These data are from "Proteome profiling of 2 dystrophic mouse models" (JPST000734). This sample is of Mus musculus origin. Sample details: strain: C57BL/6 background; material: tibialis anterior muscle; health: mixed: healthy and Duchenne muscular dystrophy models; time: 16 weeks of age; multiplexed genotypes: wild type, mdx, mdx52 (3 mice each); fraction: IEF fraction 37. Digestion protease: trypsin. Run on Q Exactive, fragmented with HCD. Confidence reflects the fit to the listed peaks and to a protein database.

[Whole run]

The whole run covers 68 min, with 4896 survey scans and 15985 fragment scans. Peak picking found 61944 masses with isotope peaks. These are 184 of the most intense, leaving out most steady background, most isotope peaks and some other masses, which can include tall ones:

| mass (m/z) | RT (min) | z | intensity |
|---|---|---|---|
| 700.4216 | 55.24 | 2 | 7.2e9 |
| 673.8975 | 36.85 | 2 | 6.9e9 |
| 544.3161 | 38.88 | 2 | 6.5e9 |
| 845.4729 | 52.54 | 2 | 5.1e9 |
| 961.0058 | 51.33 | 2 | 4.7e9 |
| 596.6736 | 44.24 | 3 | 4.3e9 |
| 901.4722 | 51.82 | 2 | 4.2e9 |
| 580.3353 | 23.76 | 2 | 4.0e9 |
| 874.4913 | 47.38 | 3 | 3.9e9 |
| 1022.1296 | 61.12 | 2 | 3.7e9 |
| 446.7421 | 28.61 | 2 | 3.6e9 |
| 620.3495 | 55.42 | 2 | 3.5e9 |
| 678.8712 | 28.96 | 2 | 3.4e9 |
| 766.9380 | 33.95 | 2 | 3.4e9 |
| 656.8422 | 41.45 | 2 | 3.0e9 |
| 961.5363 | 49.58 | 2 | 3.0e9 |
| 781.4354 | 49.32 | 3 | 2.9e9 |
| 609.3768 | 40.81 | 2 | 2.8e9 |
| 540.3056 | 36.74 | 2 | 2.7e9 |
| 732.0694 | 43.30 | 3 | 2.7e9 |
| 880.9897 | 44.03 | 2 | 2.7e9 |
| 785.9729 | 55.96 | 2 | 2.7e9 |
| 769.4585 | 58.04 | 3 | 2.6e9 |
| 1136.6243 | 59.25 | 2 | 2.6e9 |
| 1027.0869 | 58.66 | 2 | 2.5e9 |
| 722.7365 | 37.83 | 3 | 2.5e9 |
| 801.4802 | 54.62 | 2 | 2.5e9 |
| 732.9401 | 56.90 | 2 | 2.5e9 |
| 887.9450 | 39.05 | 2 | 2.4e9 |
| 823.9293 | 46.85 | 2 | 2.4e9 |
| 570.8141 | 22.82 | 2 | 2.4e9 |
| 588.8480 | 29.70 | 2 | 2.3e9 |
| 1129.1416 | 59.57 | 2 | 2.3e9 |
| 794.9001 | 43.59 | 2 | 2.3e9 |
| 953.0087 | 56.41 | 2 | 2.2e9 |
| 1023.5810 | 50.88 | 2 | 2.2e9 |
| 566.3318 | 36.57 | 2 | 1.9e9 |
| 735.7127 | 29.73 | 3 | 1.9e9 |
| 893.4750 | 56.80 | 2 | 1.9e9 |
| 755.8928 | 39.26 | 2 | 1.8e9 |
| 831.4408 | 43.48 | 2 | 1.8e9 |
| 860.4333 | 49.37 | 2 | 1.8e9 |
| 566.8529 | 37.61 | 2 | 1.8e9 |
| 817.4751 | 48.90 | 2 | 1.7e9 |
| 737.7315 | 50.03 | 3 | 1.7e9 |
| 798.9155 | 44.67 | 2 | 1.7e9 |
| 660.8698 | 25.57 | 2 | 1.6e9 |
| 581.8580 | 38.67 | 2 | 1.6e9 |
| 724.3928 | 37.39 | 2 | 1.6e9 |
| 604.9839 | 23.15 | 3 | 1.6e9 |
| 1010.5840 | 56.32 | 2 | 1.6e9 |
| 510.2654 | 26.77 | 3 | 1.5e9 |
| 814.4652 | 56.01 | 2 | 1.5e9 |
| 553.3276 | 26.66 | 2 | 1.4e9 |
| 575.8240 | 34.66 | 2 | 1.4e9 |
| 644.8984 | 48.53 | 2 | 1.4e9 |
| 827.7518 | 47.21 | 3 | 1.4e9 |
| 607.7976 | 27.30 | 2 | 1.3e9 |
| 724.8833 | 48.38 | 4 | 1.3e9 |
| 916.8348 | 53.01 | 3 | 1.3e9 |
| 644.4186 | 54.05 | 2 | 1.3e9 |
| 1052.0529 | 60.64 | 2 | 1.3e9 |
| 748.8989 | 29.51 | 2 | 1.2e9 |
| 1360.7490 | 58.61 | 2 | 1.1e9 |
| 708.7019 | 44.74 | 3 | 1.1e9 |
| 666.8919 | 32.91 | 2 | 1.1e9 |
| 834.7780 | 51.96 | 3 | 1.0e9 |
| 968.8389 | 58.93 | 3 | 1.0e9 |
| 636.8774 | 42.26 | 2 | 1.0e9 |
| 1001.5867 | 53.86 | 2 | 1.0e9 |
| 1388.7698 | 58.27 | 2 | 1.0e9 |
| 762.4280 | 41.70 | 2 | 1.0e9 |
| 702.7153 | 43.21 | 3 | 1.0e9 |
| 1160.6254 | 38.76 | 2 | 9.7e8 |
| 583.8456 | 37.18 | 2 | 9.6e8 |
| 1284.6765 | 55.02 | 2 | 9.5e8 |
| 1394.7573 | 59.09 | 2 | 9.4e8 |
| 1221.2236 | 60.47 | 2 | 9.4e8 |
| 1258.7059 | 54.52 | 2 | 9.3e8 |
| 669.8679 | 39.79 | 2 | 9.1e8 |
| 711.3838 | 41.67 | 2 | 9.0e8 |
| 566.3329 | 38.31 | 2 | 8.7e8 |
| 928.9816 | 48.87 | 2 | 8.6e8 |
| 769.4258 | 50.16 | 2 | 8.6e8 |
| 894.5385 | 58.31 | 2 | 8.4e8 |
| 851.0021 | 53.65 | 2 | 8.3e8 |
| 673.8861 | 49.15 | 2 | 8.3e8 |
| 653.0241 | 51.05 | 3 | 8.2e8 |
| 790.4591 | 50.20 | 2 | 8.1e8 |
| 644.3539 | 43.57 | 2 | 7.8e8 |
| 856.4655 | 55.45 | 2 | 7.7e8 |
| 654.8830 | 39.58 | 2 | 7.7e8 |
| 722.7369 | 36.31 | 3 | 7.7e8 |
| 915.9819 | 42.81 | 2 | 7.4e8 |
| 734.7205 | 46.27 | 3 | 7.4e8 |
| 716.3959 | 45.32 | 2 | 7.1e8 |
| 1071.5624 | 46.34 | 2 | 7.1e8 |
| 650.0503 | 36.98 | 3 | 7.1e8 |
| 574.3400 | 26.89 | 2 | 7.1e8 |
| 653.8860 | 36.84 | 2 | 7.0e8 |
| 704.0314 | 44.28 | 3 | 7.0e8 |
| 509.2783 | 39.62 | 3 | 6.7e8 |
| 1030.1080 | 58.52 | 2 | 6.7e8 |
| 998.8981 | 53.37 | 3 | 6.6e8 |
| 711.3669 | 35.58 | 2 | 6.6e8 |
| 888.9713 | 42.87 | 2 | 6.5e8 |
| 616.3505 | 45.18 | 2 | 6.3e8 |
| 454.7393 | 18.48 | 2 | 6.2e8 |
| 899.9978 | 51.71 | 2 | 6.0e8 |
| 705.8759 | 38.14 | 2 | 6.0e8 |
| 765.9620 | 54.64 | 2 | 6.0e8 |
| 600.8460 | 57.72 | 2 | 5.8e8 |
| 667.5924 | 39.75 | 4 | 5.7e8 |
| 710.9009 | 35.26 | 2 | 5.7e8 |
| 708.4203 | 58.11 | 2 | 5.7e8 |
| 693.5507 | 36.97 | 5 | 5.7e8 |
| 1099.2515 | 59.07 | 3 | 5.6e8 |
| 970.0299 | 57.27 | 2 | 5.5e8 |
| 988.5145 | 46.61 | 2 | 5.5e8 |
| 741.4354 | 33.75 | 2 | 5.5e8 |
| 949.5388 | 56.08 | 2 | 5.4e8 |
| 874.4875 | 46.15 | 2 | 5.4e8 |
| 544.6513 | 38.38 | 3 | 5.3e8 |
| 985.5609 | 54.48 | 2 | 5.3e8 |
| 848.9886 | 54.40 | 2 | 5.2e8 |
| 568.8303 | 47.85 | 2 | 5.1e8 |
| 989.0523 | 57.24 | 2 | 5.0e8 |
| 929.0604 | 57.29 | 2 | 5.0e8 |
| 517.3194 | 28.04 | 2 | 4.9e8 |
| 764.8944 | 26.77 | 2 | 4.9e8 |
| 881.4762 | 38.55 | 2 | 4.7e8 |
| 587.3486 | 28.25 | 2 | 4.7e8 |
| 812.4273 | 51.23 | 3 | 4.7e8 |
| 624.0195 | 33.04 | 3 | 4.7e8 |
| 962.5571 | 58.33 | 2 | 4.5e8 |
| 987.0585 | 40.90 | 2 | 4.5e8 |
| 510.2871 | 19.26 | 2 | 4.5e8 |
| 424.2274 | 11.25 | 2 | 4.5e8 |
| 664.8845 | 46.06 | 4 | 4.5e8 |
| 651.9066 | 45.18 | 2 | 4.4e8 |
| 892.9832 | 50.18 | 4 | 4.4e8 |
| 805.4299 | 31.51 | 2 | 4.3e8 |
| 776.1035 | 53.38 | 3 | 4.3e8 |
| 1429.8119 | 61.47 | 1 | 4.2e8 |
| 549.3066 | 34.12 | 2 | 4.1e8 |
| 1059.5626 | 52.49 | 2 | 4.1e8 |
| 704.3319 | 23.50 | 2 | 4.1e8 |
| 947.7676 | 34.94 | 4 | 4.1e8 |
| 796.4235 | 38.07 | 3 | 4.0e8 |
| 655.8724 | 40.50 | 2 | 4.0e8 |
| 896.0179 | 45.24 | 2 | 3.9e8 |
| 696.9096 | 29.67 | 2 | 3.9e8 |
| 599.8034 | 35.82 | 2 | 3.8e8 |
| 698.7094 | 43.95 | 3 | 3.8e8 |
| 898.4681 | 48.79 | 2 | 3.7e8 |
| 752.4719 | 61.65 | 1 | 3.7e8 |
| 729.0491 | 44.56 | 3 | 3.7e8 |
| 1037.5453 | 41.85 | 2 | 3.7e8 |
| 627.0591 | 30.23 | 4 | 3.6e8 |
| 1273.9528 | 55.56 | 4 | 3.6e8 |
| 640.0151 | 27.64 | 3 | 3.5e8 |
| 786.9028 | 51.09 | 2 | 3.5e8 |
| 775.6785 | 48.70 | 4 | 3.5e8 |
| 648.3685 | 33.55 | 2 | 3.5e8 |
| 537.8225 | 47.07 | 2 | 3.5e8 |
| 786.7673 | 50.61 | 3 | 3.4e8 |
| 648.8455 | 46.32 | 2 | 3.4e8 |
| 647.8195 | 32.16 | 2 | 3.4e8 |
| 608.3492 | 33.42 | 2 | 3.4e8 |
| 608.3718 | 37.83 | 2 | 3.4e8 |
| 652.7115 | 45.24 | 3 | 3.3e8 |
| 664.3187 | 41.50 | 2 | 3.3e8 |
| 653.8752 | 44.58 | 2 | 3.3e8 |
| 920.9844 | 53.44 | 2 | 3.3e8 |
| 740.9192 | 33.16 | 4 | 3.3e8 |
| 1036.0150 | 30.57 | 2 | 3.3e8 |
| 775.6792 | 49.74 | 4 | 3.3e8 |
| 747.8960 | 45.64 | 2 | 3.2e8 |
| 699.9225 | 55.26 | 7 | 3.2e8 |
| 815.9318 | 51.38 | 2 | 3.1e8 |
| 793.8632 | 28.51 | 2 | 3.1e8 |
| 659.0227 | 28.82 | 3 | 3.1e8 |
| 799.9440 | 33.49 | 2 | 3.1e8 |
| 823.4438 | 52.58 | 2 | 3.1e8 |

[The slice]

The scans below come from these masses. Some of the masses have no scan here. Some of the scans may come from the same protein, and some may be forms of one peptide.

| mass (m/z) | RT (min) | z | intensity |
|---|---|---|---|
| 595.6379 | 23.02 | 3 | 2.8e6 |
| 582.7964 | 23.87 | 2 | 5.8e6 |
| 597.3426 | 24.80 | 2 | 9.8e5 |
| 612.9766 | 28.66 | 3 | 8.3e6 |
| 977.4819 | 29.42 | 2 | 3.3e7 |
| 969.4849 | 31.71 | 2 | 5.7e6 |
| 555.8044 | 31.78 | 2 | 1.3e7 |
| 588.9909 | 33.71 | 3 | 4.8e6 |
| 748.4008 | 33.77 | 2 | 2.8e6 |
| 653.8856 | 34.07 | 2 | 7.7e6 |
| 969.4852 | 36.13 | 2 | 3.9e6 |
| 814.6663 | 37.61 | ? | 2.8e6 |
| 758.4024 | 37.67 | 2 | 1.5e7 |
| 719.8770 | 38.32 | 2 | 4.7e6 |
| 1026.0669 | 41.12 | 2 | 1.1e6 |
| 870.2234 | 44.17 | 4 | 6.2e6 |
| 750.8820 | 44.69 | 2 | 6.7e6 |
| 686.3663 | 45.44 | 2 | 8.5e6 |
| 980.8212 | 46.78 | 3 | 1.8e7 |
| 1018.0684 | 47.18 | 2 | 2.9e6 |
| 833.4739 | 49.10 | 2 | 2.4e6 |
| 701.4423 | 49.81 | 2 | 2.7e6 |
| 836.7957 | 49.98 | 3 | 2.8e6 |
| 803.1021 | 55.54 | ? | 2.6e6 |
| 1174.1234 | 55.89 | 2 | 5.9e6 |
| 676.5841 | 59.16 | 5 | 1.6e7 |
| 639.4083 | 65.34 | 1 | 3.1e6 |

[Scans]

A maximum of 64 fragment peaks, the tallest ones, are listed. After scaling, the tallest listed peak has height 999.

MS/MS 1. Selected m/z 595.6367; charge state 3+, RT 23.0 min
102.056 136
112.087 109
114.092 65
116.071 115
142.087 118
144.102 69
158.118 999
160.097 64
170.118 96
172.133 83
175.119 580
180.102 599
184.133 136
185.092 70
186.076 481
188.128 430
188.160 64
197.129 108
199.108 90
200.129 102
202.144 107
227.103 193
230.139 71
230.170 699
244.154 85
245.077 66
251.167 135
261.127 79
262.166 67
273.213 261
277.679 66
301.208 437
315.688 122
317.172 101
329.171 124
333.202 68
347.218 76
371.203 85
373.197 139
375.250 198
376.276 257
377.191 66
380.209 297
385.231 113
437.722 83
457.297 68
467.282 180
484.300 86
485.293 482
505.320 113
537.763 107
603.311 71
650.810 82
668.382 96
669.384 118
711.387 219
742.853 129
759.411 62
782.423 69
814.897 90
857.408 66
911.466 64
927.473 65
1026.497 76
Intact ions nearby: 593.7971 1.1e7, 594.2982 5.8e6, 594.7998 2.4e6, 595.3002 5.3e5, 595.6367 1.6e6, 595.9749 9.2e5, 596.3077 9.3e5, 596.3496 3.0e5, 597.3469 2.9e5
Best match: (+229.16)-APSPEAEDEEVARR
Assignment confidence: 99%
Peak assignments: immonium E at 102.056, immonium R-NH3 at 112.087, y1+ at 175.119, intact tag at 230.170, y4++ at 251.167, a1+ at 273.213, b1+ at 301.208, y5++ at 315.688, y6-H2O++ at 371.203, y6++ at 380.209, y3-NH3+ at 385.231, y7++ at 437.722, a3+ at 457.297, b3-H2O+ at 467.282, y4-NH3+ at 484.300, b3+ at 485.293, y9++ at 537.763, y11++ at 650.810, b5+ at 711.387, y13++ at 742.853, y6+ at 759.411, b6+ at 782.423, y7-NH3+ at 857.408, b7+ at 911.466, b8+ at 1026.497

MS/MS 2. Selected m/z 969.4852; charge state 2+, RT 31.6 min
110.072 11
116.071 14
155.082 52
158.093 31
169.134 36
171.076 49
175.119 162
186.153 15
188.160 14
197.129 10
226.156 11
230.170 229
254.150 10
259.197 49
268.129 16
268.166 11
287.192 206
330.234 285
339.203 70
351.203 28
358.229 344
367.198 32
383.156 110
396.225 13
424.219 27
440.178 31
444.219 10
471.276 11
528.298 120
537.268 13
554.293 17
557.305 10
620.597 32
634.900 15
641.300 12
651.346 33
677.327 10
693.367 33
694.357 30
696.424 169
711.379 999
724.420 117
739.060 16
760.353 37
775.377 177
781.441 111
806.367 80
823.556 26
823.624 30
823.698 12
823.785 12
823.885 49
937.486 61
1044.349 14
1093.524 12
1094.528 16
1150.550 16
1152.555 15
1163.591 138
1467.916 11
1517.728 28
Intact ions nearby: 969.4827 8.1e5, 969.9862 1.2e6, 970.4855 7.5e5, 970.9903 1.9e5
Best match: (+229.16)-GAP(+15.99)GPVGPP(+15.99)GDP(+15.99)GLMGER
Assignment confidence: 25%
Other candidates: (+229.16)-GAP(+15.99)GPVGPP(+15.99)GDPGLM(+15.99)GER 10%
Peak assignments for the leading candidate: int GP at 155.082, y1-NH3+ at 158.093, int PV-CO at 169.134, int P(+15.99)G at 171.076, y1+ at 175.119, int PV at 197.129, intact tag at 230.170, int GPV at 254.150, a1+ at 259.197, int P(+15.99)GP at 268.129, b1+ at 287.192, a2+ at 330.234, int PVGP at 351.203, b2+ at 358.229, int P(+15.99)GPV at 367.198, int PP(+15.99)GD at 383.156, int P(+15.99)GPVG at 424.219, b3+ at 471.276, b4+ at 528.298, a6+ at 696.424, b6+ at 724.420, y7+ at 775.377, b7+ at 781.441, b11+ at 1163.591

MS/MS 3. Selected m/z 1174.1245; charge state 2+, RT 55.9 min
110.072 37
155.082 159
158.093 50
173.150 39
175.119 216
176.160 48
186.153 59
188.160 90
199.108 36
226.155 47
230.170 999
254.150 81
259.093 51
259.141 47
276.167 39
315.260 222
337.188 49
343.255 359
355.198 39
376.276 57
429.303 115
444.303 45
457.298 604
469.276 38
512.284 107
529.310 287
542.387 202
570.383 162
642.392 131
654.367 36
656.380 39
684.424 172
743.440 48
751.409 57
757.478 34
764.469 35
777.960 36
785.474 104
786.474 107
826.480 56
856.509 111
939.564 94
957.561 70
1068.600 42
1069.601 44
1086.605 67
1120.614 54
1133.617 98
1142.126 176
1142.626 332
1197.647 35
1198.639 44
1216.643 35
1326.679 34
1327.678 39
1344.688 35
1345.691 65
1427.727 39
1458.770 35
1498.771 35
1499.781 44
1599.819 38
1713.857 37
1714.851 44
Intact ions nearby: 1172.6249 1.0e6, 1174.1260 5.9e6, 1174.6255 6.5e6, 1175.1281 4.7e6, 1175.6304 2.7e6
Best match: (+229.16)-LNINTATEEELM(+15.99)TLPGVTR
Assignment confidence: 99%
Peak assignments: int PG at 155.082, y1-NH3+ at 158.093, y1+ at 175.119, intact tag at 230.170, int PGV at 254.150, int EE at 259.093, y2-NH3+ at 259.141, y2+ at 276.167, a1+ at 315.260, b1+ at 343.255, int PGVT at 355.198, a2+ at 429.303, b2+ at 457.298, y5-NH3+ at 512.284, y5+ at 529.310, a3+ at 542.387, b3+ at 570.383, y6+ at 642.392, b4+ at 684.424, y7+ at 743.440, a5+ at 757.478, b5+ at 785.474, y8-CH4SO+ at 826.480, b6+ at 856.509, y9-CH4SO+ at 939.564, b7+ at 957.561, y10-CH4SO+ at 1068.600, y10-CH4SO+ 13C at 1069.601, b8+ at 1086.605, parent-CH4SO++ at 1142.126, parent-CH4SO++ 13C at 1142.626, y11-CH4SO+ at 1197.647, b10-H2O+ at 1326.679, b10-H2O+ 13C at 1327.678, b10+ at 1344.688, y14-CH4SO+ at 1498.771, y14-CH4SO+ 13C at 1499.781, y15-CH4SO+ at 1599.819, y16-CH4SO+ at 1713.857, y16-CH4SO+ 13C at 1714.851

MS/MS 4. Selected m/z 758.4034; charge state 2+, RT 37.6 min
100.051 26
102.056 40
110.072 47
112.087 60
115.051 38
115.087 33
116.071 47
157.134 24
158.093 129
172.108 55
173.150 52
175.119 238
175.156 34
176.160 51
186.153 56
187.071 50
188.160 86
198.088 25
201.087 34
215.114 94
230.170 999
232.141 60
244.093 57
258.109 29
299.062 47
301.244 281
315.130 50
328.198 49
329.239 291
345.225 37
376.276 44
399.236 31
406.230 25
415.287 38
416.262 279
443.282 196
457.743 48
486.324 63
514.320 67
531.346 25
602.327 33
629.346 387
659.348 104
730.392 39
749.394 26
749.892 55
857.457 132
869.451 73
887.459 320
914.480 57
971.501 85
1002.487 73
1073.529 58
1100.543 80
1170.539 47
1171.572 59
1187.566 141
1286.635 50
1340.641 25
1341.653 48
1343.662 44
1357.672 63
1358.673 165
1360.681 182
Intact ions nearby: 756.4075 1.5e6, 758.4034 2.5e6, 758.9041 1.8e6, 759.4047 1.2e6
Best match: (+229.16)-VNADEVGGEALGR
Assignment confidence: 99%
Peak assignments: immonium E at 102.056, immonium R-NH3 at 112.087, int GG at 115.051, y1-NH3+ at 158.093, y1+ at 175.119, int AD at 187.071, int EA at 201.087, y2-NH3+ at 215.114, intact tag at 230.170, y2+ at 232.141, int GGE at 244.093, int GEA at 258.109, a1+ at 301.244, int GGEA at 315.130, y3-NH3+ at 328.198, b1+ at 329.239, y3+ at 345.225, y4-NH3+ at 399.236, a2+ at 415.287, y4+ at 416.262, b2+ at 443.282, a3+ at 486.324, b3+ at 514.320, y6+ at 602.327, b4+ at 629.346, y7+ at 659.348, parent-H2O++ at 749.394, parent-NH3++ at 749.892, b6+ at 857.457, y9-H2O+ at 869.451, y9+ at 887.459, b7+ at 914.480, b8+ at 971.501, y10+ at 1002.487, y11+ at 1073.529, b9+ at 1100.543, y12-NH3+ at 1170.539, b10+ at 1171.572, y12+ at 1187.566

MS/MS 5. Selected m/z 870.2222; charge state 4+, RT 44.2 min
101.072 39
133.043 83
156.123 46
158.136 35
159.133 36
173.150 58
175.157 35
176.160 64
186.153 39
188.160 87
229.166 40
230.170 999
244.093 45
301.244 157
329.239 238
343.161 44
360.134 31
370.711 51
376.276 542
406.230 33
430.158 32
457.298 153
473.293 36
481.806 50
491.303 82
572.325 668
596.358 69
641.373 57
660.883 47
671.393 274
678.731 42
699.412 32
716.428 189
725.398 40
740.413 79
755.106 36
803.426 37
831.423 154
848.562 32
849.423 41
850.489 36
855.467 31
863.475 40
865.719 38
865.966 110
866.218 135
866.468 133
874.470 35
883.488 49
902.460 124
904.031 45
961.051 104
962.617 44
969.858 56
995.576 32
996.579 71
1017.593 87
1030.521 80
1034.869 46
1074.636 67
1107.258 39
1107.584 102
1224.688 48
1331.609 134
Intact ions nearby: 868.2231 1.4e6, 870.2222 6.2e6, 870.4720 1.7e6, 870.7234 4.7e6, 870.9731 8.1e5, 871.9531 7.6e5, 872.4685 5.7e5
Best match: (+229.16)-VQDVC(+57.02)AQGEDILNK(+229.16)EETQNK(+229.16)DK(+229.16)
Assignment confidence: 99%
Peak assignments: immonium Q at 101.072, immonium C(cam) at 133.043, intact tag at 230.170, int QD at 244.093, a1+ at 301.244, b1+ at 329.239, int QDV at 343.161, int C(+57.02)AQ at 360.134, y1+ at 376.276, int QGED at 430.158, b2+ at 457.298, y2-H2O+ at 473.293, y4++ at 481.806, y2+ at 491.303, b3+ at 572.325, y6++ at 596.358, y7++ at 660.883, b4+ at 671.393, y11+++ at 678.731, y12+++ at 716.428, y8++ at 725.398, a5+ at 803.426, b5+ at 831.423, y3+ at 848.562, parent-H2O++++ at 865.719, parent-NH3++++ at 865.966, parent-NH3++++ 13C at 866.218, parent-NH3++++ 13C2 at 866.468, a6+ at 874.470, b6+ at 902.460, y9++ at 904.031, y10++ at 961.051, y11++ at 1017.593, b7+ at 1030.521, b21+++ at 1034.869, y15++ at 1224.688, b10+ at 1331.609

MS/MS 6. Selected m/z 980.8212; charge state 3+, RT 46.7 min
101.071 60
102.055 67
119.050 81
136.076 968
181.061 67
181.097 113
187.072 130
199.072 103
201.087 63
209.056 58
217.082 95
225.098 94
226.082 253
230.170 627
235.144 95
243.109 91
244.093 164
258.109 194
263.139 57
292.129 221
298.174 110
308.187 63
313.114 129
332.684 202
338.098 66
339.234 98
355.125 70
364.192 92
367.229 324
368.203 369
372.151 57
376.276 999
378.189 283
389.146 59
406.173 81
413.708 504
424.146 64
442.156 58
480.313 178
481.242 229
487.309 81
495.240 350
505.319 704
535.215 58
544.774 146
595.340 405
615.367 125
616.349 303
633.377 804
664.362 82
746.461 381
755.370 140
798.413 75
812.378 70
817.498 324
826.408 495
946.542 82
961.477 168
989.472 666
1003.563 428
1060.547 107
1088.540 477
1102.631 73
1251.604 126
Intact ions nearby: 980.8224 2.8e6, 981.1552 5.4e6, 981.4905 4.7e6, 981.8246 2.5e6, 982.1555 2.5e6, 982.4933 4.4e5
Best match: (+229.16)-HIDC(+57.02)AYVYQNESEVGEAIQEK(+229.16)
Assignment confidence: 98%
Peak assignments: immonium Q at 101.071, immonium E at 102.055, immonium Y at 136.076, int GE at 187.072, int ES-H2O at 199.072, int EA at 201.087, int ES at 217.082, int NE-H2O at 226.082, intact tag at 230.170, int YV-CO at 235.144, int QN at 243.109, int NE at 244.093, int QE at 258.109, int YV at 263.139, int YQ at 292.129, b3++ at 298.174, y3-H2O++ at 308.187, a1+ at 339.234, b1+ at 367.229, int QNE at 372.151, y1+ at 376.276, b4++ at 378.189, int YQN at 406.173, b5++ at 413.708, b2+ at 480.313, y2-H2O+ at 487.309, b6++ at 495.240, y2+ at 505.319, int YQNE at 535.215, b7++ at 544.774, b3+ at 595.340, y3-H2O+ at 615.367, y3+ at 633.377, y4+ at 746.461, b4+ at 755.370, a5+ at 798.413, y5+ at 817.498, b5+ at 826.408, y6+ at 946.542, a6+ at 961.477, b6+ at 989.472, y7+ at 1003.563, a7+ at 1060.547, b7+ at 1088.540, y8+ at 1102.631, b8+ at 1251.604

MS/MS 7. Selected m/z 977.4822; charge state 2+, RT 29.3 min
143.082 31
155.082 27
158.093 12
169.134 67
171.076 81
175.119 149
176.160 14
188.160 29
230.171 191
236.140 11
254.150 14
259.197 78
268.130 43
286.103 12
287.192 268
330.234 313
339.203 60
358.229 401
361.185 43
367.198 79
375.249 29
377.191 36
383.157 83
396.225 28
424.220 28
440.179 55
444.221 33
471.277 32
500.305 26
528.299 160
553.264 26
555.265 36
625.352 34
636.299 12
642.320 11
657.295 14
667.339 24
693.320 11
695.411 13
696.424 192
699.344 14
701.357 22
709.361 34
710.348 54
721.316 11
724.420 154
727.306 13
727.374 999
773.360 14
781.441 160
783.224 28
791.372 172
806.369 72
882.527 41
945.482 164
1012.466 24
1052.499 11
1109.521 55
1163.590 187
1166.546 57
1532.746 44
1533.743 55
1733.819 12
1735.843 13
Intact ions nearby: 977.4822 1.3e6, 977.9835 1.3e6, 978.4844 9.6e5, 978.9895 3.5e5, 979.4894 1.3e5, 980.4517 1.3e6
Best match: (+229.16)-GAP(+15.99)GPVGPP(+15.99)GDP(+15.99)GLM(+15.99)GER
Assignment confidence: 70%
Peak assignments: int P(+15.99)G-CO at 143.082, int GP at 155.082, y1-NH3+ at 158.093, int P(+15.99)G at 171.076, y1+ at 175.119, intact tag at 230.171, int GPV at 254.150, a1+ at 259.197, int P(+15.99)GP at 268.130, int P(+15.99)GD at 286.103, b1+ at 287.192, a2+ at 330.234, b2+ at 358.229, y3+ at 361.185, int P(+15.99)GPV at 367.198, int PP(+15.99)GD at 383.157, int P(+15.99)GPVG at 424.220, y4-CH4SO+ at 444.221, b3+ at 471.277, a4+ at 500.305, b4+ at 528.299, b5+ at 625.352, a6+ at 696.424, b6+ at 724.420, y7-CH4SO+ at 727.374, y7-H2O+ at 773.360, b7+ at 781.441, y7+ at 791.372, parent-CH4SO++ at 945.482, y10-CH4SO+ at 1012.466, y11-CH4SO+ at 1109.521, b11+ at 1163.590, y12-CH4SO+ at 1166.546

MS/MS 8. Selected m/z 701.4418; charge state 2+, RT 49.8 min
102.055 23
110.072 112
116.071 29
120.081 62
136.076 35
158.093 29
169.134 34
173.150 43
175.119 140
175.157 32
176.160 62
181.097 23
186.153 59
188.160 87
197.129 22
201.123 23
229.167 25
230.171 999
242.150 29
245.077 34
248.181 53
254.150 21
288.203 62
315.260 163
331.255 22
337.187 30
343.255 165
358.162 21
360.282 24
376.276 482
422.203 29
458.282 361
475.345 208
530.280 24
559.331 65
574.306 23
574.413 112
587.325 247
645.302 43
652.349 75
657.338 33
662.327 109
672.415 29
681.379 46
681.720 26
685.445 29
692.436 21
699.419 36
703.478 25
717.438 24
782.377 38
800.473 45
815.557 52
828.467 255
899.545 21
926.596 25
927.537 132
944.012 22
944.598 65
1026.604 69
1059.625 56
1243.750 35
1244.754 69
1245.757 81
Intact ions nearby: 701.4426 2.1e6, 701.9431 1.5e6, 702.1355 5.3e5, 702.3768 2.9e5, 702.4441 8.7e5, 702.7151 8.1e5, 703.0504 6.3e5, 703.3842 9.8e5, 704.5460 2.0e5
Best match: (+229.16)-IDELQVVK(+229.16)
Assignment confidence: 99%
Peak assignments: immonium E at 102.055, intact tag at 230.171, int LQ at 242.150, int DE at 245.077, a1+ at 315.260, b1+ at 343.255, int DEL at 358.162, y1+ at 376.276, b2+ at 458.282, y2+ at 475.345, a3+ at 559.331, y3+ at 574.413, b3+ at 587.325, y4-NH3+ at 685.445, parent-H2O++ at 692.436, a5+ at 800.473, y5+ at 815.557, b5+ at 828.467, a6+ at 899.545, y6-H2O+ at 926.596, b6+ at 927.537, y6+ at 944.598, b7+ at 1026.604, y7+ at 1059.625

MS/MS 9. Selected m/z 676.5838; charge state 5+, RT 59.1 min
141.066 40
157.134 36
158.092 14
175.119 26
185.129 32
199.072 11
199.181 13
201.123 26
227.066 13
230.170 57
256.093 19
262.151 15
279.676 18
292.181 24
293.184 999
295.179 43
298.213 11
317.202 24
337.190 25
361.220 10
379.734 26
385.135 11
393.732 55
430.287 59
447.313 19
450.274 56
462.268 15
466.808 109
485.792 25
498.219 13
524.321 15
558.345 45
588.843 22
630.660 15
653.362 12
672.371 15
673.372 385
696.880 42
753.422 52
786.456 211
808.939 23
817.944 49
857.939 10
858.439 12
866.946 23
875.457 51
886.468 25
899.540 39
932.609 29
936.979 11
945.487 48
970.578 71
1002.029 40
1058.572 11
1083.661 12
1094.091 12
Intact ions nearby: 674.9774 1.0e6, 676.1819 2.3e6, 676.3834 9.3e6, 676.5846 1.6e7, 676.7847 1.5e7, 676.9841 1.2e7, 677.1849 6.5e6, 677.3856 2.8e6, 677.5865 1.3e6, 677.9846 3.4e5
Best match: (+229.16)-SLQDIIAILGM(+15.99)DELSEEDK(+229.16)LTVSRAR picked at isotope +2
Assignment confidence: 90%
Peak assignments: y1-NH3+ at 158.092, y1+ at 175.119, intact tag at 230.170, int IIA at 298.213, b1+ at 317.202, b2+ at 430.287, b3+ at 558.345, b4+ at 673.372, b5+ at 786.456, b6+ at 899.540, b7+ at 970.578, b8+ at 1083.661

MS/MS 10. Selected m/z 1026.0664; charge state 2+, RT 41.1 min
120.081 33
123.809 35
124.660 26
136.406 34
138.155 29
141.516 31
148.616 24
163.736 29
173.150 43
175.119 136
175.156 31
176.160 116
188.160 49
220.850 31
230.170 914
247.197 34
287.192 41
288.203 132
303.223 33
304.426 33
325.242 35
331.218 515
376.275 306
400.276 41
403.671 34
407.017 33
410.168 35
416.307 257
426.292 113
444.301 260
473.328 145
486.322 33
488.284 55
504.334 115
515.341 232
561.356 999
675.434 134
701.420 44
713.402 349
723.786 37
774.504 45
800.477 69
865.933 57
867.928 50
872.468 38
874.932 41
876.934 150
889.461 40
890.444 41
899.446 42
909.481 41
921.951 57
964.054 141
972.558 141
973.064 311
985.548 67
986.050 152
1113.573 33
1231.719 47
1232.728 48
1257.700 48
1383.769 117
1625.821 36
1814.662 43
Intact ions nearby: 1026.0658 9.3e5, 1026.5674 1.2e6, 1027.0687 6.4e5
Best match: unknown

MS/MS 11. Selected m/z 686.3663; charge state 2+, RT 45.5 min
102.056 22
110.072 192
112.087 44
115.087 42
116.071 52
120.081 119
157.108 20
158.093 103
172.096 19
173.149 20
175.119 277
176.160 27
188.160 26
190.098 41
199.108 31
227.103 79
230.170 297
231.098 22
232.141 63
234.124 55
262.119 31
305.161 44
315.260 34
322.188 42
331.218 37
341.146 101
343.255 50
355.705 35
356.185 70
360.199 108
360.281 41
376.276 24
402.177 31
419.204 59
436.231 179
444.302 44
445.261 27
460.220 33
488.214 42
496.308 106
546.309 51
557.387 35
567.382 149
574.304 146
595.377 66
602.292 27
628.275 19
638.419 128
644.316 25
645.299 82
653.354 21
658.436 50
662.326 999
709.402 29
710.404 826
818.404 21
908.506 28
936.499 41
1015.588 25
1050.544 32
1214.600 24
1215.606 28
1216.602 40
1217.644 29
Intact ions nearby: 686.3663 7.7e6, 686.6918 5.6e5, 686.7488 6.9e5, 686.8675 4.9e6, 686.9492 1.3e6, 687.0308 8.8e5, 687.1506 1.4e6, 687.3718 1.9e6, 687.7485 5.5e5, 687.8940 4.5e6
Best match: (+229.16)-LH(+15.99)VDPENFR
Assignment confidence: 90%
Peak assignments: immonium E at 102.056, immonium H at 110.072, immonium R-NH3 at 112.087, immonium F at 120.081, y1-H2O+ at 157.108, y1-NH3+ at 158.093, y1+ at 175.119, int PE-CO at 199.108, int PE at 227.103, intact tag at 230.170, int NF-CO at 234.124, int NF at 262.119, y2-NH3+ at 305.161, a1+ at 315.260, y2+ at 322.188, int PEN at 341.146, b1+ at 343.255, b4++ at 355.705, y3-NH3+ at 419.204, y3+ at 436.231, int PENF at 488.214, b2+ at 496.308, a3+ at 567.382, b3+ at 595.377, y5-H2O+ at 644.316, y5-NH3+ at 645.299, y5+ at 662.326, b4+ at 710.404, a6+ at 908.506, b6+ at 936.499, b7+ at 1050.544

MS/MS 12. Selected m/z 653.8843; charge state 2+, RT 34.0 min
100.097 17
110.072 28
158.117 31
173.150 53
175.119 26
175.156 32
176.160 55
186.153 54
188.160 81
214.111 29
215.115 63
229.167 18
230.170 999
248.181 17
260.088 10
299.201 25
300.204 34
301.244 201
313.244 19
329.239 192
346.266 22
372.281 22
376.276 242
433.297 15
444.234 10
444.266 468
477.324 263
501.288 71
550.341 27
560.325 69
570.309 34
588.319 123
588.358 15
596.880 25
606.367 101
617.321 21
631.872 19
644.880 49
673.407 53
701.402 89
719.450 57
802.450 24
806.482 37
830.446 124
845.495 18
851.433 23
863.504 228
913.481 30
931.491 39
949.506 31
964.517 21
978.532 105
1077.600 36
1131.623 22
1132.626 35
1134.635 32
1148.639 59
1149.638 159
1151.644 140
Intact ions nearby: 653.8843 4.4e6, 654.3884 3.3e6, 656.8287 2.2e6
Best match: (+229.16)-VN(+0.98)GSLETK(+229.16)
Assignment confidence: 99%
Peak assignments: intact tag at 230.170, int N(+0.98)GS at 260.088, a1+ at 301.244, b1+ at 329.239, y1+ at 376.276, b2+ at 444.266, y2+ at 477.324, b3+ at 501.288, a4+ at 560.325, b4-H2O+ at 570.309, b4+ at 588.319, y3-H2O+ at 588.358, y3+ at 606.367, parent-H2O++ at 644.880, a5+ at 673.407, b5+ at 701.402, y4+ at 719.450, a6+ at 802.450, y5+ at 806.482, b6+ at 830.446, y6-H2O+ at 845.495, y6+ at 863.504, b7-H2O+ at 913.481, b7+ at 931.491, y7+ at 978.532

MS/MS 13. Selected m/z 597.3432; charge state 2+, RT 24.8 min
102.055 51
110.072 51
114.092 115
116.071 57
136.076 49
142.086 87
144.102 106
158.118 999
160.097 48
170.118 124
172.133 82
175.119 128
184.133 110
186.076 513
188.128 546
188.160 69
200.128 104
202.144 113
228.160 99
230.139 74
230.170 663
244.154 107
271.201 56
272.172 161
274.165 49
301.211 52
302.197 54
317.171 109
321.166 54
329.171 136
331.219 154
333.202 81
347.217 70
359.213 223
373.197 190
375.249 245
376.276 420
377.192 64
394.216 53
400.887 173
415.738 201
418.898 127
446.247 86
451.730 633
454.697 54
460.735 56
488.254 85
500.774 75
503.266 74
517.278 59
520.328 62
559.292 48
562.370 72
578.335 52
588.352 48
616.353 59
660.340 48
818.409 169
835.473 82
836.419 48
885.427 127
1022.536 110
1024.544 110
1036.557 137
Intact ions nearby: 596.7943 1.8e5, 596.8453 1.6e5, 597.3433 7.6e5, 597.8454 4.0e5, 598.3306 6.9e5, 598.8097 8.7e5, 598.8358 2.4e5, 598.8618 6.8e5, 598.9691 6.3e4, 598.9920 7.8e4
Best match: (+229.16)-ESGLSDK(+229.16)
Assignment confidence: 90%
Peak assignments: immonium E at 102.055, intact tag at 230.170, a1+ at 331.219, b1+ at 359.213, y1+ at 376.276, b2+ at 446.247, b3+ at 503.266, y3+ at 578.335, a4+ at 588.352, b4+ at 616.353, b6+ at 818.409, y6+ at 835.473

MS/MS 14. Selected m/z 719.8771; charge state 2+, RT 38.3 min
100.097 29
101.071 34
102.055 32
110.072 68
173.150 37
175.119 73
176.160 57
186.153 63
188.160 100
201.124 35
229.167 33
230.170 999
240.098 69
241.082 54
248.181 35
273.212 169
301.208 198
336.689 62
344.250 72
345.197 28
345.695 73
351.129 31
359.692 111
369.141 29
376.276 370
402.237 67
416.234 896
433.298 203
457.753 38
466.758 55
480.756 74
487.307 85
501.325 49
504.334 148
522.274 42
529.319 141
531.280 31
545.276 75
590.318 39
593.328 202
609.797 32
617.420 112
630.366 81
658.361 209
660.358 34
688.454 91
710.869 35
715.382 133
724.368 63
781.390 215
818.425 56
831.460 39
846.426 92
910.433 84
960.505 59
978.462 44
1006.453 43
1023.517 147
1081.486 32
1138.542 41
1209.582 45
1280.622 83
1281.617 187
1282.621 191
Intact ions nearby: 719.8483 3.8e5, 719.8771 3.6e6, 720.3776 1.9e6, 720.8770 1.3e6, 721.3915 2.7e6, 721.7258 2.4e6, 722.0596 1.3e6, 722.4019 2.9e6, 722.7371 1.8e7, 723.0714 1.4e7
Best match: (+229.16)-ADLEGMC(+57.02)GK(+229.16)
Assignment confidence: 99%
Peak assignments: immonium E at 102.055, intact tag at 230.170, a1+ at 273.212, b1+ at 301.208, y1+ at 376.276, b2+ at 416.234, y2+ at 433.298, a3+ at 501.325, b3+ at 529.319, y3+ at 593.328, a4+ at 630.366, b4+ at 658.361, parent-H2O++ at 710.869, b5+ at 715.382, y4+ at 724.368, y5+ at 781.390, a6+ at 818.425, b6+ at 846.426, y6+ at 910.433, a7+ at 978.462, b7+ at 1006.453, y7+ at 1023.517, y8+ at 1138.542

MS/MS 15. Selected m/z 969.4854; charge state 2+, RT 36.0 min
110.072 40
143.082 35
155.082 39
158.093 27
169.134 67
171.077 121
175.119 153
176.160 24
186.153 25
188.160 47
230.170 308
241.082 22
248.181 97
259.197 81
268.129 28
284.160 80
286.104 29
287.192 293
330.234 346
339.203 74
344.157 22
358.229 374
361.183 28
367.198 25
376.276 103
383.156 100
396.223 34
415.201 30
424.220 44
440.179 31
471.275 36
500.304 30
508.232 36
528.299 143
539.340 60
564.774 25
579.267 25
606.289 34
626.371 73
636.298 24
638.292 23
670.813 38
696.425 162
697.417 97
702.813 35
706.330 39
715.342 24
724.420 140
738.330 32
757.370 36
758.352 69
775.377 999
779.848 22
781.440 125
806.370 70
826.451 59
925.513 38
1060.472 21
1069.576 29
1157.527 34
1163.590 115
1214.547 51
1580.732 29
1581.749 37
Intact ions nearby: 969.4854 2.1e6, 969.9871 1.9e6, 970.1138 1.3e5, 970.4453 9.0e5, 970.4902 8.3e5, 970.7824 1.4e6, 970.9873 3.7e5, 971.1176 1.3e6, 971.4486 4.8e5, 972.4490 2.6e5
Best match: (+229.16)-GAP(+15.99)GPVGPP(+15.99)GDP(+15.99)GLMGER
Assignment confidence: 55%
Other candidates: (+229.16)-GAP(+15.99)GPVGPP(+15.99)GDPGLM(+15.99)GER 20%
Peak assignments for the leading candidate: int P(+15.99)G-CO at 143.082, int GP at 155.082, y1-NH3+ at 158.093, int P(+15.99)G at 171.077, y1+ at 175.119, intact tag at 230.170, a1+ at 259.197, int P(+15.99)GP at 268.129, int P(+15.99)GL at 284.160, int P(+15.99)GD at 286.104, b1+ at 287.192, a2+ at 330.234, y3-NH3+ at 344.157, b2+ at 358.229, y3+ at 361.183, int P(+15.99)GPV at 367.198, int PP(+15.99)GD at 383.156, int P(+15.99)GLM at 415.201, int P(+15.99)GPVG at 424.220, b3+ at 471.275, a4+ at 500.304, b4+ at 528.299, y11++ at 579.267, a6+ at 696.425, b6+ at 724.420, y7-H2O+ at 757.370, y7-NH3+ at 758.352, y7+ at 775.377, b7+ at 781.440, y10+ at 1060.472, y11+ at 1157.527, b11+ at 1163.590, y12+ at 1214.547, y16+ at 1580.732

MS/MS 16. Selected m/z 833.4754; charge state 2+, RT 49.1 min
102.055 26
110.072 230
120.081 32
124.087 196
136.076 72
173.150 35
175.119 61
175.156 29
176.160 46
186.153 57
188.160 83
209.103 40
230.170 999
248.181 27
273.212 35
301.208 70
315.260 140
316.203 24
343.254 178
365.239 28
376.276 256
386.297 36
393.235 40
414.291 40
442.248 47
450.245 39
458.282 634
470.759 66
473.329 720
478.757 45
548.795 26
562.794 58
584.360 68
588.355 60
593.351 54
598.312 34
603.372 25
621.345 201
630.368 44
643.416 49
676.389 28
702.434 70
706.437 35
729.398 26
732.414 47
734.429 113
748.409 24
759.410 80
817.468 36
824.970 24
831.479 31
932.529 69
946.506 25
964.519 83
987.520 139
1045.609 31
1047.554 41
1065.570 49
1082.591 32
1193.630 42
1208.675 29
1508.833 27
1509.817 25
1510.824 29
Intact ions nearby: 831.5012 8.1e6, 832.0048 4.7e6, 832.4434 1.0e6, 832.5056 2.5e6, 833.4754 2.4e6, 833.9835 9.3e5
Best match: (+229.16)-LDYLTETQPK(+229.16)
Assignment confidence: 99%
Peak assignments: immonium E at 102.055, immonium Y at 136.076, intact tag at 230.170, a1+ at 315.260, b1+ at 343.254, y1+ at 376.276, b2+ at 458.282, y2+ at 473.329, y3-NH3+ at 584.360, a3+ at 593.351, b3+ at 621.345, y4+ at 702.434, a4+ at 706.437, b4+ at 734.429, b5-H2O+ at 817.468, parent-NH3++ at 824.970, y5+ at 831.479, y6+ at 932.529, b6-H2O+ at 946.506, b6+ at 964.519, y7+ at 1045.609, b7-H2O+ at 1047.554, b7+ at 1065.570, b8+ at 1193.630, y8+ at 1208.675

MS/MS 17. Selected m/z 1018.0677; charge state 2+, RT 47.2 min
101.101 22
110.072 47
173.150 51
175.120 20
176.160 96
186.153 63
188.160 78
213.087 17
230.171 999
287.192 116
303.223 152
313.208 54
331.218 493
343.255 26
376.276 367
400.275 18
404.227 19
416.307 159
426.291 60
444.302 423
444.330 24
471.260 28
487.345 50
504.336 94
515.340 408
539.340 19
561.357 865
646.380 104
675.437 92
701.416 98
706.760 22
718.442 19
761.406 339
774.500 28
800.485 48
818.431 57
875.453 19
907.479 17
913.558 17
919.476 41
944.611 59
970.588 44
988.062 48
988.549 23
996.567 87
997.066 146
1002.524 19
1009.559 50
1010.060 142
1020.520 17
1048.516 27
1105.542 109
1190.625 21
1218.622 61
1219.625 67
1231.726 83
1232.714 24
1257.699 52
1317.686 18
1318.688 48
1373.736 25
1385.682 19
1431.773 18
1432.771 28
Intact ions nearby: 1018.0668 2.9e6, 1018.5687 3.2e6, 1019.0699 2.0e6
Best match: (+229.16)-TIAMDGTEGLVRGQ(+0.98)K(+229.16)
Assignment confidence: 90%
Peak assignments: intact tag at 230.171, a1+ at 303.223, b1+ at 331.218, y1+ at 376.276, a2+ at 416.307, b2-H2O+ at 426.291, b2+ at 444.302, a3+ at 487.345, b3+ at 515.340, b4+ at 646.380, y4-NH3+ at 701.416, y4+ at 718.442, b5+ at 761.406, y5-NH3+ at 800.485, b6+ at 818.431, b7+ at 919.476, y7-NH3+ at 970.588, parent-NH3++ at 1009.559, a8+ at 1020.520, b8+ at 1048.516, b9+ at 1105.542, a10+ at 1190.625, b10+ at 1218.622, b10+ 13C at 1219.625, y10-NH3+ at 1257.699, b11+ at 1317.686

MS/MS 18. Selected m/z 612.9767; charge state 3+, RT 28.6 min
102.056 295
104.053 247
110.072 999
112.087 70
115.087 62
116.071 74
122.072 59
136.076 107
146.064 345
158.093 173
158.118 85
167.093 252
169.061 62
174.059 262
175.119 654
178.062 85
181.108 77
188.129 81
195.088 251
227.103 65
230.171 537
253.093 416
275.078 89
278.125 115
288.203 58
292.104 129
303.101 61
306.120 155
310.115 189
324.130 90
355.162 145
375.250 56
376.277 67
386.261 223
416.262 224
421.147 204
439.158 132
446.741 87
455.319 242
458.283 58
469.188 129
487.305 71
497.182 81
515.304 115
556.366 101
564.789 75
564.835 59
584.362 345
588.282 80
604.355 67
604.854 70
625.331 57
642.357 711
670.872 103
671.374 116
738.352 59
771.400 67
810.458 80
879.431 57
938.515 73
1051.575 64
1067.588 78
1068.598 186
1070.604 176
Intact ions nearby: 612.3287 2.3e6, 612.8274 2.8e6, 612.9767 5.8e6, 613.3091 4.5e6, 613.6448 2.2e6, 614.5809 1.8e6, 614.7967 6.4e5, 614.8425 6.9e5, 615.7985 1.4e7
Best match: (+42.01)-MEGHDPK(+229.16)EPEQLR
Assignment confidence: 99%
Peak assignments: immonium E at 102.056, immonium M at 104.053, immonium H at 110.072, immonium R-NH3 at 112.087, a1+ at 146.064, y1-NH3+ at 158.093, b1+ at 174.059, y1+ at 175.119, intact tag at 230.171, y2+ at 288.203, b2+ at 303.101, int EGH-H2O at 306.120, int GHD at 310.115, int EGH at 324.130, int PEQ at 355.162, y3+ at 416.262, int EGHD at 439.158, a4+ at 469.188, b4+ at 497.182, y7++ at 564.835, int PK(+229.16)E at 584.362, y8-H2O++ at 604.355, y8-H2O++ 13C at 604.854, y5-NH3+ at 625.331, y5+ at 642.357, y9++ at 670.872, y9++ 13C at 671.374, y6+ at 771.400, int PK(+229.16)EPE at 810.458, int PK(+229.16)EPEQ at 938.515

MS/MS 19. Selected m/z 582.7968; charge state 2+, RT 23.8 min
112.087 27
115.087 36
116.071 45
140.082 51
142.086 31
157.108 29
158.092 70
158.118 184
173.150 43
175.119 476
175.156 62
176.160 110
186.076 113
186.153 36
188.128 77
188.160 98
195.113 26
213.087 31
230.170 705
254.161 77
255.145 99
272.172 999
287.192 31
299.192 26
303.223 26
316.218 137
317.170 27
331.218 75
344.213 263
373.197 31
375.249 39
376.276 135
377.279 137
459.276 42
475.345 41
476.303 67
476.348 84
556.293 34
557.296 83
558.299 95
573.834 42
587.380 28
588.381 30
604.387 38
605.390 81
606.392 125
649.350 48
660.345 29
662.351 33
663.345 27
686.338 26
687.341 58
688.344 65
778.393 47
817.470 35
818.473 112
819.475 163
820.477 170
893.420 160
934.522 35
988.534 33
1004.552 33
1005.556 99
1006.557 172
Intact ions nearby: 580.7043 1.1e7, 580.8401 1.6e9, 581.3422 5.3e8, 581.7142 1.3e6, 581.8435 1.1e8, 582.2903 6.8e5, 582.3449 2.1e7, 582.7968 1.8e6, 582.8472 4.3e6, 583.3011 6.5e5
Best match: (+229.16)-TQW(+3.99)EDPR
Assignment confidence: 90%
Peak assignments: immonium R-NH3 at 112.087, y1-H2O+ at 157.108, y1-NH3+ at 158.092, y1+ at 175.119, intact tag at 230.170, y2-H2O+ at 254.161, y2-NH3+ at 255.145, y2+ at 272.172, a1+ at 303.223, b1+ at 331.218, b2+ at 459.276, b3+ at 649.350, b4+ at 778.393, b5+ at 893.420

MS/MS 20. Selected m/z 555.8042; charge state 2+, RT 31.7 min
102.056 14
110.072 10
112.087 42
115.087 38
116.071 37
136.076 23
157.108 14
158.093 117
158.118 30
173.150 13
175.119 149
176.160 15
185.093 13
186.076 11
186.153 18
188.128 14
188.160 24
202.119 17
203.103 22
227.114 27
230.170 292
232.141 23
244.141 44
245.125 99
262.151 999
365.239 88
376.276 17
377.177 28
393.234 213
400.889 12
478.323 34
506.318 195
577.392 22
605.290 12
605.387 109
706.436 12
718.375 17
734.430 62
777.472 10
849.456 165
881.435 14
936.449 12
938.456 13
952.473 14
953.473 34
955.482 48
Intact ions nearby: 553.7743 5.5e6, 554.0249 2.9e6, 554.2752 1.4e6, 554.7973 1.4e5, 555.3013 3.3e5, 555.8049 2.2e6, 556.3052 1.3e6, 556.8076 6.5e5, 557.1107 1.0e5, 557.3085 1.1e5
Best match: (+229.16)-YLVEDSR
Assignment confidence: 99%
Peak assignments: immonium E at 102.056, immonium R-NH3 at 112.087, immonium Y at 136.076, y1-H2O+ at 157.108, y1-NH3+ at 158.093, y1+ at 175.119, intact tag at 230.170, y2-H2O+ at 244.141, y2-NH3+ at 245.125, y2+ at 262.151, a1+ at 365.239, y3+ at 377.177, b1+ at 393.234, a2+ at 478.323, b2+ at 506.318, a3+ at 577.392, y5+ at 605.290, b3+ at 605.387, a4+ at 706.436, y6+ at 718.375, b4+ at 734.430, b5+ at 849.456

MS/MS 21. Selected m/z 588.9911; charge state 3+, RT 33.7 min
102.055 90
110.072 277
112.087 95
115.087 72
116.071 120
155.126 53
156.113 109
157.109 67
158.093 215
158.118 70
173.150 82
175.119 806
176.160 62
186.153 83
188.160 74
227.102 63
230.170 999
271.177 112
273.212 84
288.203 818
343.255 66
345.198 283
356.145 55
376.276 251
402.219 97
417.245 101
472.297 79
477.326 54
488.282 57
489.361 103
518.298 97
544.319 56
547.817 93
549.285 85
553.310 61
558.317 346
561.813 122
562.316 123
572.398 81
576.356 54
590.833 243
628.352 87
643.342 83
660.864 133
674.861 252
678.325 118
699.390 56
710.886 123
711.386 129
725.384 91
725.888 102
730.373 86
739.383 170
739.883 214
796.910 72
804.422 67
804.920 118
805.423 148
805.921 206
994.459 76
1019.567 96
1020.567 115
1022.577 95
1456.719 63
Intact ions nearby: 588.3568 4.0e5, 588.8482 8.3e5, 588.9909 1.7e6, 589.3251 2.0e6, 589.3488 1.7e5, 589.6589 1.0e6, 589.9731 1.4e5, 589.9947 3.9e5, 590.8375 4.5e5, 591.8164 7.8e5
Best match: (+229.16)-DGFEK(+229.16)SPEELR
Assignment confidence: 99%
Peak assignments: immonium E at 102.055, immonium R-NH3 at 112.087, y1-H2O+ at 157.109, y1-NH3+ at 158.093, y1+ at 175.119, intact tag at 230.170, y2-NH3+ at 271.177, y2+ at 288.203, b1+ at 345.198, int PEE at 356.145, b2+ at 402.219, y3+ at 417.245, b5++ at 518.298, y7++ at 544.319, b3+ at 549.285, b6++ at 561.813, b6++ 13C at 562.316, y5+ at 643.342, b8++ at 674.861, b4+ at 678.325, y10++ at 710.886, y10++ 13C at 711.386, y6+ at 730.373, b9++ at 739.383, b9++ 13C at 739.883

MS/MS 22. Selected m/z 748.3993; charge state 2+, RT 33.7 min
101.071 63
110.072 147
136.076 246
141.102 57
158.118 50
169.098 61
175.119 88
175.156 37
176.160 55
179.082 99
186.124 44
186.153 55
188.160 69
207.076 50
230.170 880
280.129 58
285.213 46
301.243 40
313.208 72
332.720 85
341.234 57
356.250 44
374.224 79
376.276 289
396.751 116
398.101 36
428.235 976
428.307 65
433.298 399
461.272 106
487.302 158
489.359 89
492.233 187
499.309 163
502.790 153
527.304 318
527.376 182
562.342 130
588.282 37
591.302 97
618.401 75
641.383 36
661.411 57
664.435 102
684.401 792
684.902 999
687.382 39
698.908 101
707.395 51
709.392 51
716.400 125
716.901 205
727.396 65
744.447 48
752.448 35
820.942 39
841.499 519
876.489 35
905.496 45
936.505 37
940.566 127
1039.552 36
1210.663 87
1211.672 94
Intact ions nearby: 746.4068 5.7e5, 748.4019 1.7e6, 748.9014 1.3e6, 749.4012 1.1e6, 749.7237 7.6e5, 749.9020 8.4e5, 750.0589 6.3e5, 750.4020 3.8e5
Best match: (+229.16)-M(+15.99)DVPM(+15.99)VEGK(+229.16)
Assignment confidence: 90%
Peak assignments: intact tag at 230.170, y1+ at 376.276, b2-CH4SO+ at 428.235, y2+ at 433.298, b2+ at 492.233, y7++ at 502.790, b3-CH4SO+ at 527.304, y3+ at 562.342, b3+ at 591.302, y4+ at 661.411, parent-CH4SO++ at 716.400, parent-CH4SO++ 13C at 716.901, y5-CH4SO+ at 744.447, y6-CH4SO+ at 841.499, y6+ at 905.496, y7-CH4SO+ at 940.566

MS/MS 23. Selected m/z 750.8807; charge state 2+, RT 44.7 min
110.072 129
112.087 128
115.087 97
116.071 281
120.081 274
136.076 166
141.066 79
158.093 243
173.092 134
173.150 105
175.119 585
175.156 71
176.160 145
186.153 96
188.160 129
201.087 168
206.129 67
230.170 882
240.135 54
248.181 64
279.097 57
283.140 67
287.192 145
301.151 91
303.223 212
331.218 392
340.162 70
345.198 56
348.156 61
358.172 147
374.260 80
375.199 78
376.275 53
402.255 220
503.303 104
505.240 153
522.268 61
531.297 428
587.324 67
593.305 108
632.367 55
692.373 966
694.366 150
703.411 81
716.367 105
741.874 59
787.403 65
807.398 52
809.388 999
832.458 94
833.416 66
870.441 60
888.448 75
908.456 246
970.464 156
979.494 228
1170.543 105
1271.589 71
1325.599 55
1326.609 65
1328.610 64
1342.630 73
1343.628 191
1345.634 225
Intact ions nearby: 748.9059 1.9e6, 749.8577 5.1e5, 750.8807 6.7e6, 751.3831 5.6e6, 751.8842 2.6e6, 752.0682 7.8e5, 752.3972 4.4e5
Best match: (+229.16)-TAEYDVAFGE(+14.02)R
Assignment confidence: 90%
Peak assignments: immonium R-NH3 at 112.087, immonium F at 120.081, immonium Y at 136.076, y1-NH3+ at 158.093, int AE-CO at 173.092, y1+ at 175.119, int AE at 201.087, intact tag at 230.170, int YD at 279.097, y2-NH3+ at 301.151, a1+ at 303.223, b1+ at 331.218, int FGE(+14.02) at 348.156, y3-NH3+ at 358.172, a2+ at 374.260, y3+ at 375.199, b2+ at 402.255, a3+ at 503.303, y4-NH3+ at 505.240, y4+ at 522.268, b3+ at 531.297, y5+ at 593.305, y6+ at 692.373, b4+ at 694.366, parent-H2O++ at 741.874, y7+ at 807.398, b5+ at 809.388, b6+ at 908.456, y8+ at 970.464, b7+ at 979.494, y10+ at 1170.543

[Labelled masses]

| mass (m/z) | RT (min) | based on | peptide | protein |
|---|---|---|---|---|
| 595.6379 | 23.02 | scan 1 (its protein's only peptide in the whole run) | (+229.16)-APSPEAEDEEVARR | Rdh13 (rests on one peptide) |
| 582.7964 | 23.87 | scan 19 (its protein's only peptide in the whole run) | (+229.16)-TQW(+3.99)EDPR | Nedd4 (or a close relative) (rests on one peptide) |
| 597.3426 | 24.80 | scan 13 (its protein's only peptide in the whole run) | (+229.16)-ESGLSDK(+229.16) | Mpdz (rests on one peptide) |
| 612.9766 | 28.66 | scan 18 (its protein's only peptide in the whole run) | (+42.01)-MEGHDPK(+229.16)EPEQLR | Heterogeneous nuclear ribonucleoprotein A3 (B2RXM2) (rests on one peptide) |
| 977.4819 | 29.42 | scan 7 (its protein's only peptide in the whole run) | (+229.16)-GAP(+15.99)GPVGPP(+15.99)GDP(+15.99)GLM(+15.99)GER (uncertain) | Col6a1, if the peptide is right (rests on one peptide) |
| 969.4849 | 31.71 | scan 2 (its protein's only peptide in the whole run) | (+229.16)-GAP(+15.99)GPVGPP(+15.99)GDP(+15.99)GLMGER (only a guess) | Col6a1, if the peptide is right (rests on one peptide) |
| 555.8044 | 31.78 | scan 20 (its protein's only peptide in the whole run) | (+229.16)-YLVEDSR | Alg11 (rests on one peptide) |
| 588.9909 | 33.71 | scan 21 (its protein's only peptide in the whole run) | (+229.16)-DGFEK(+229.16)SPEELR | Tst (rests on one peptide) |
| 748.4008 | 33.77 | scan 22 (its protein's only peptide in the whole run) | (+229.16)-M(+15.99)DVPM(+15.99)VEGK(+229.16) | P33monox (rests on one peptide) |
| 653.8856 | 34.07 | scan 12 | (+229.16)-VN(+0.98)GSLETK(+229.16) | Vdac1 |
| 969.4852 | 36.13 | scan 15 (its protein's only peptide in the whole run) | (+229.16)-GAP(+15.99)GPVGPP(+15.99)GDP(+15.99)GLMGER (uncertain) | Col6a1, if the peptide is right (rests on one peptide) |
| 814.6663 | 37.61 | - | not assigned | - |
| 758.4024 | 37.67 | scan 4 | (+229.16)-VNADEVGGEALGR | a variant or close relative of Hbb-b1 |
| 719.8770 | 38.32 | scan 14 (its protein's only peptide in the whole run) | (+229.16)-ADLEGMC(+57.02)GK(+229.16) | Xdh (rests on one peptide) |
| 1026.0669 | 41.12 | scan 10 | not assigned | - |
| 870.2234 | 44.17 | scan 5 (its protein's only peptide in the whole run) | (+229.16)-VQDVC(+57.02)AQGEDILNK(+229.16)EETQNK(+229.16)DK(+229.16) | Spta1 (rests on one peptide) |
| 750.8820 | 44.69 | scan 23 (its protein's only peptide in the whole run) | (+229.16)-TAEYDVAFGE(+14.02)R | Col6a1 (rests on one peptide) |
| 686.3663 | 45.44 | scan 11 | (+229.16)-LH(+15.99)VDPENFR | Hbb-b1 (or a close relative) |
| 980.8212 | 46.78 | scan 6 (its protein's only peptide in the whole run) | (+229.16)-HIDC(+57.02)AYVYQNESEVGEAIQEK(+229.16) | Akr1b10 (rests on one peptide) |
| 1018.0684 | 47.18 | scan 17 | (+229.16)-TIAMDGTEGLVRGQ(+0.98)K(+229.16) | Atp5f1b |
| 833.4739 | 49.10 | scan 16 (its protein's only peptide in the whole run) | (+229.16)-LDYLTETQPK(+229.16) | Myzap (rests on one peptide) |
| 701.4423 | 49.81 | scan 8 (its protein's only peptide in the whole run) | (+229.16)-IDELQVVK(+229.16) | Ubr5 (rests on one peptide) |
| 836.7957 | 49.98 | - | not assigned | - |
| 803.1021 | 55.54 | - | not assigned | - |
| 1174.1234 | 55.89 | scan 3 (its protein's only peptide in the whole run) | (+229.16)-LNINTATEEELM(+15.99)TLPGVTR | Eepd1 (rests on one peptide) |
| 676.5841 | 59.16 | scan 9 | (+229.16)-SLQDIIAILGM(+15.99)DELSEEDK(+229.16)LTVSRAR picked at isotope +2 | Atp5f1b |
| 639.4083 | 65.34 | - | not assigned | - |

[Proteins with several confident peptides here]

- Scans 4 and 11: 2 peptides of Hemoglobin subunit beta-1 (Hbb-b1, P02088) or of its close relatives.
- Scans 9 and 17: 2 peptides of ATP synthase F(1) complex catalytic subunit beta, mitochondrial (Atp5f1b, P56480). These scans cover residues 110-124 and 433-458 of its 529 residues.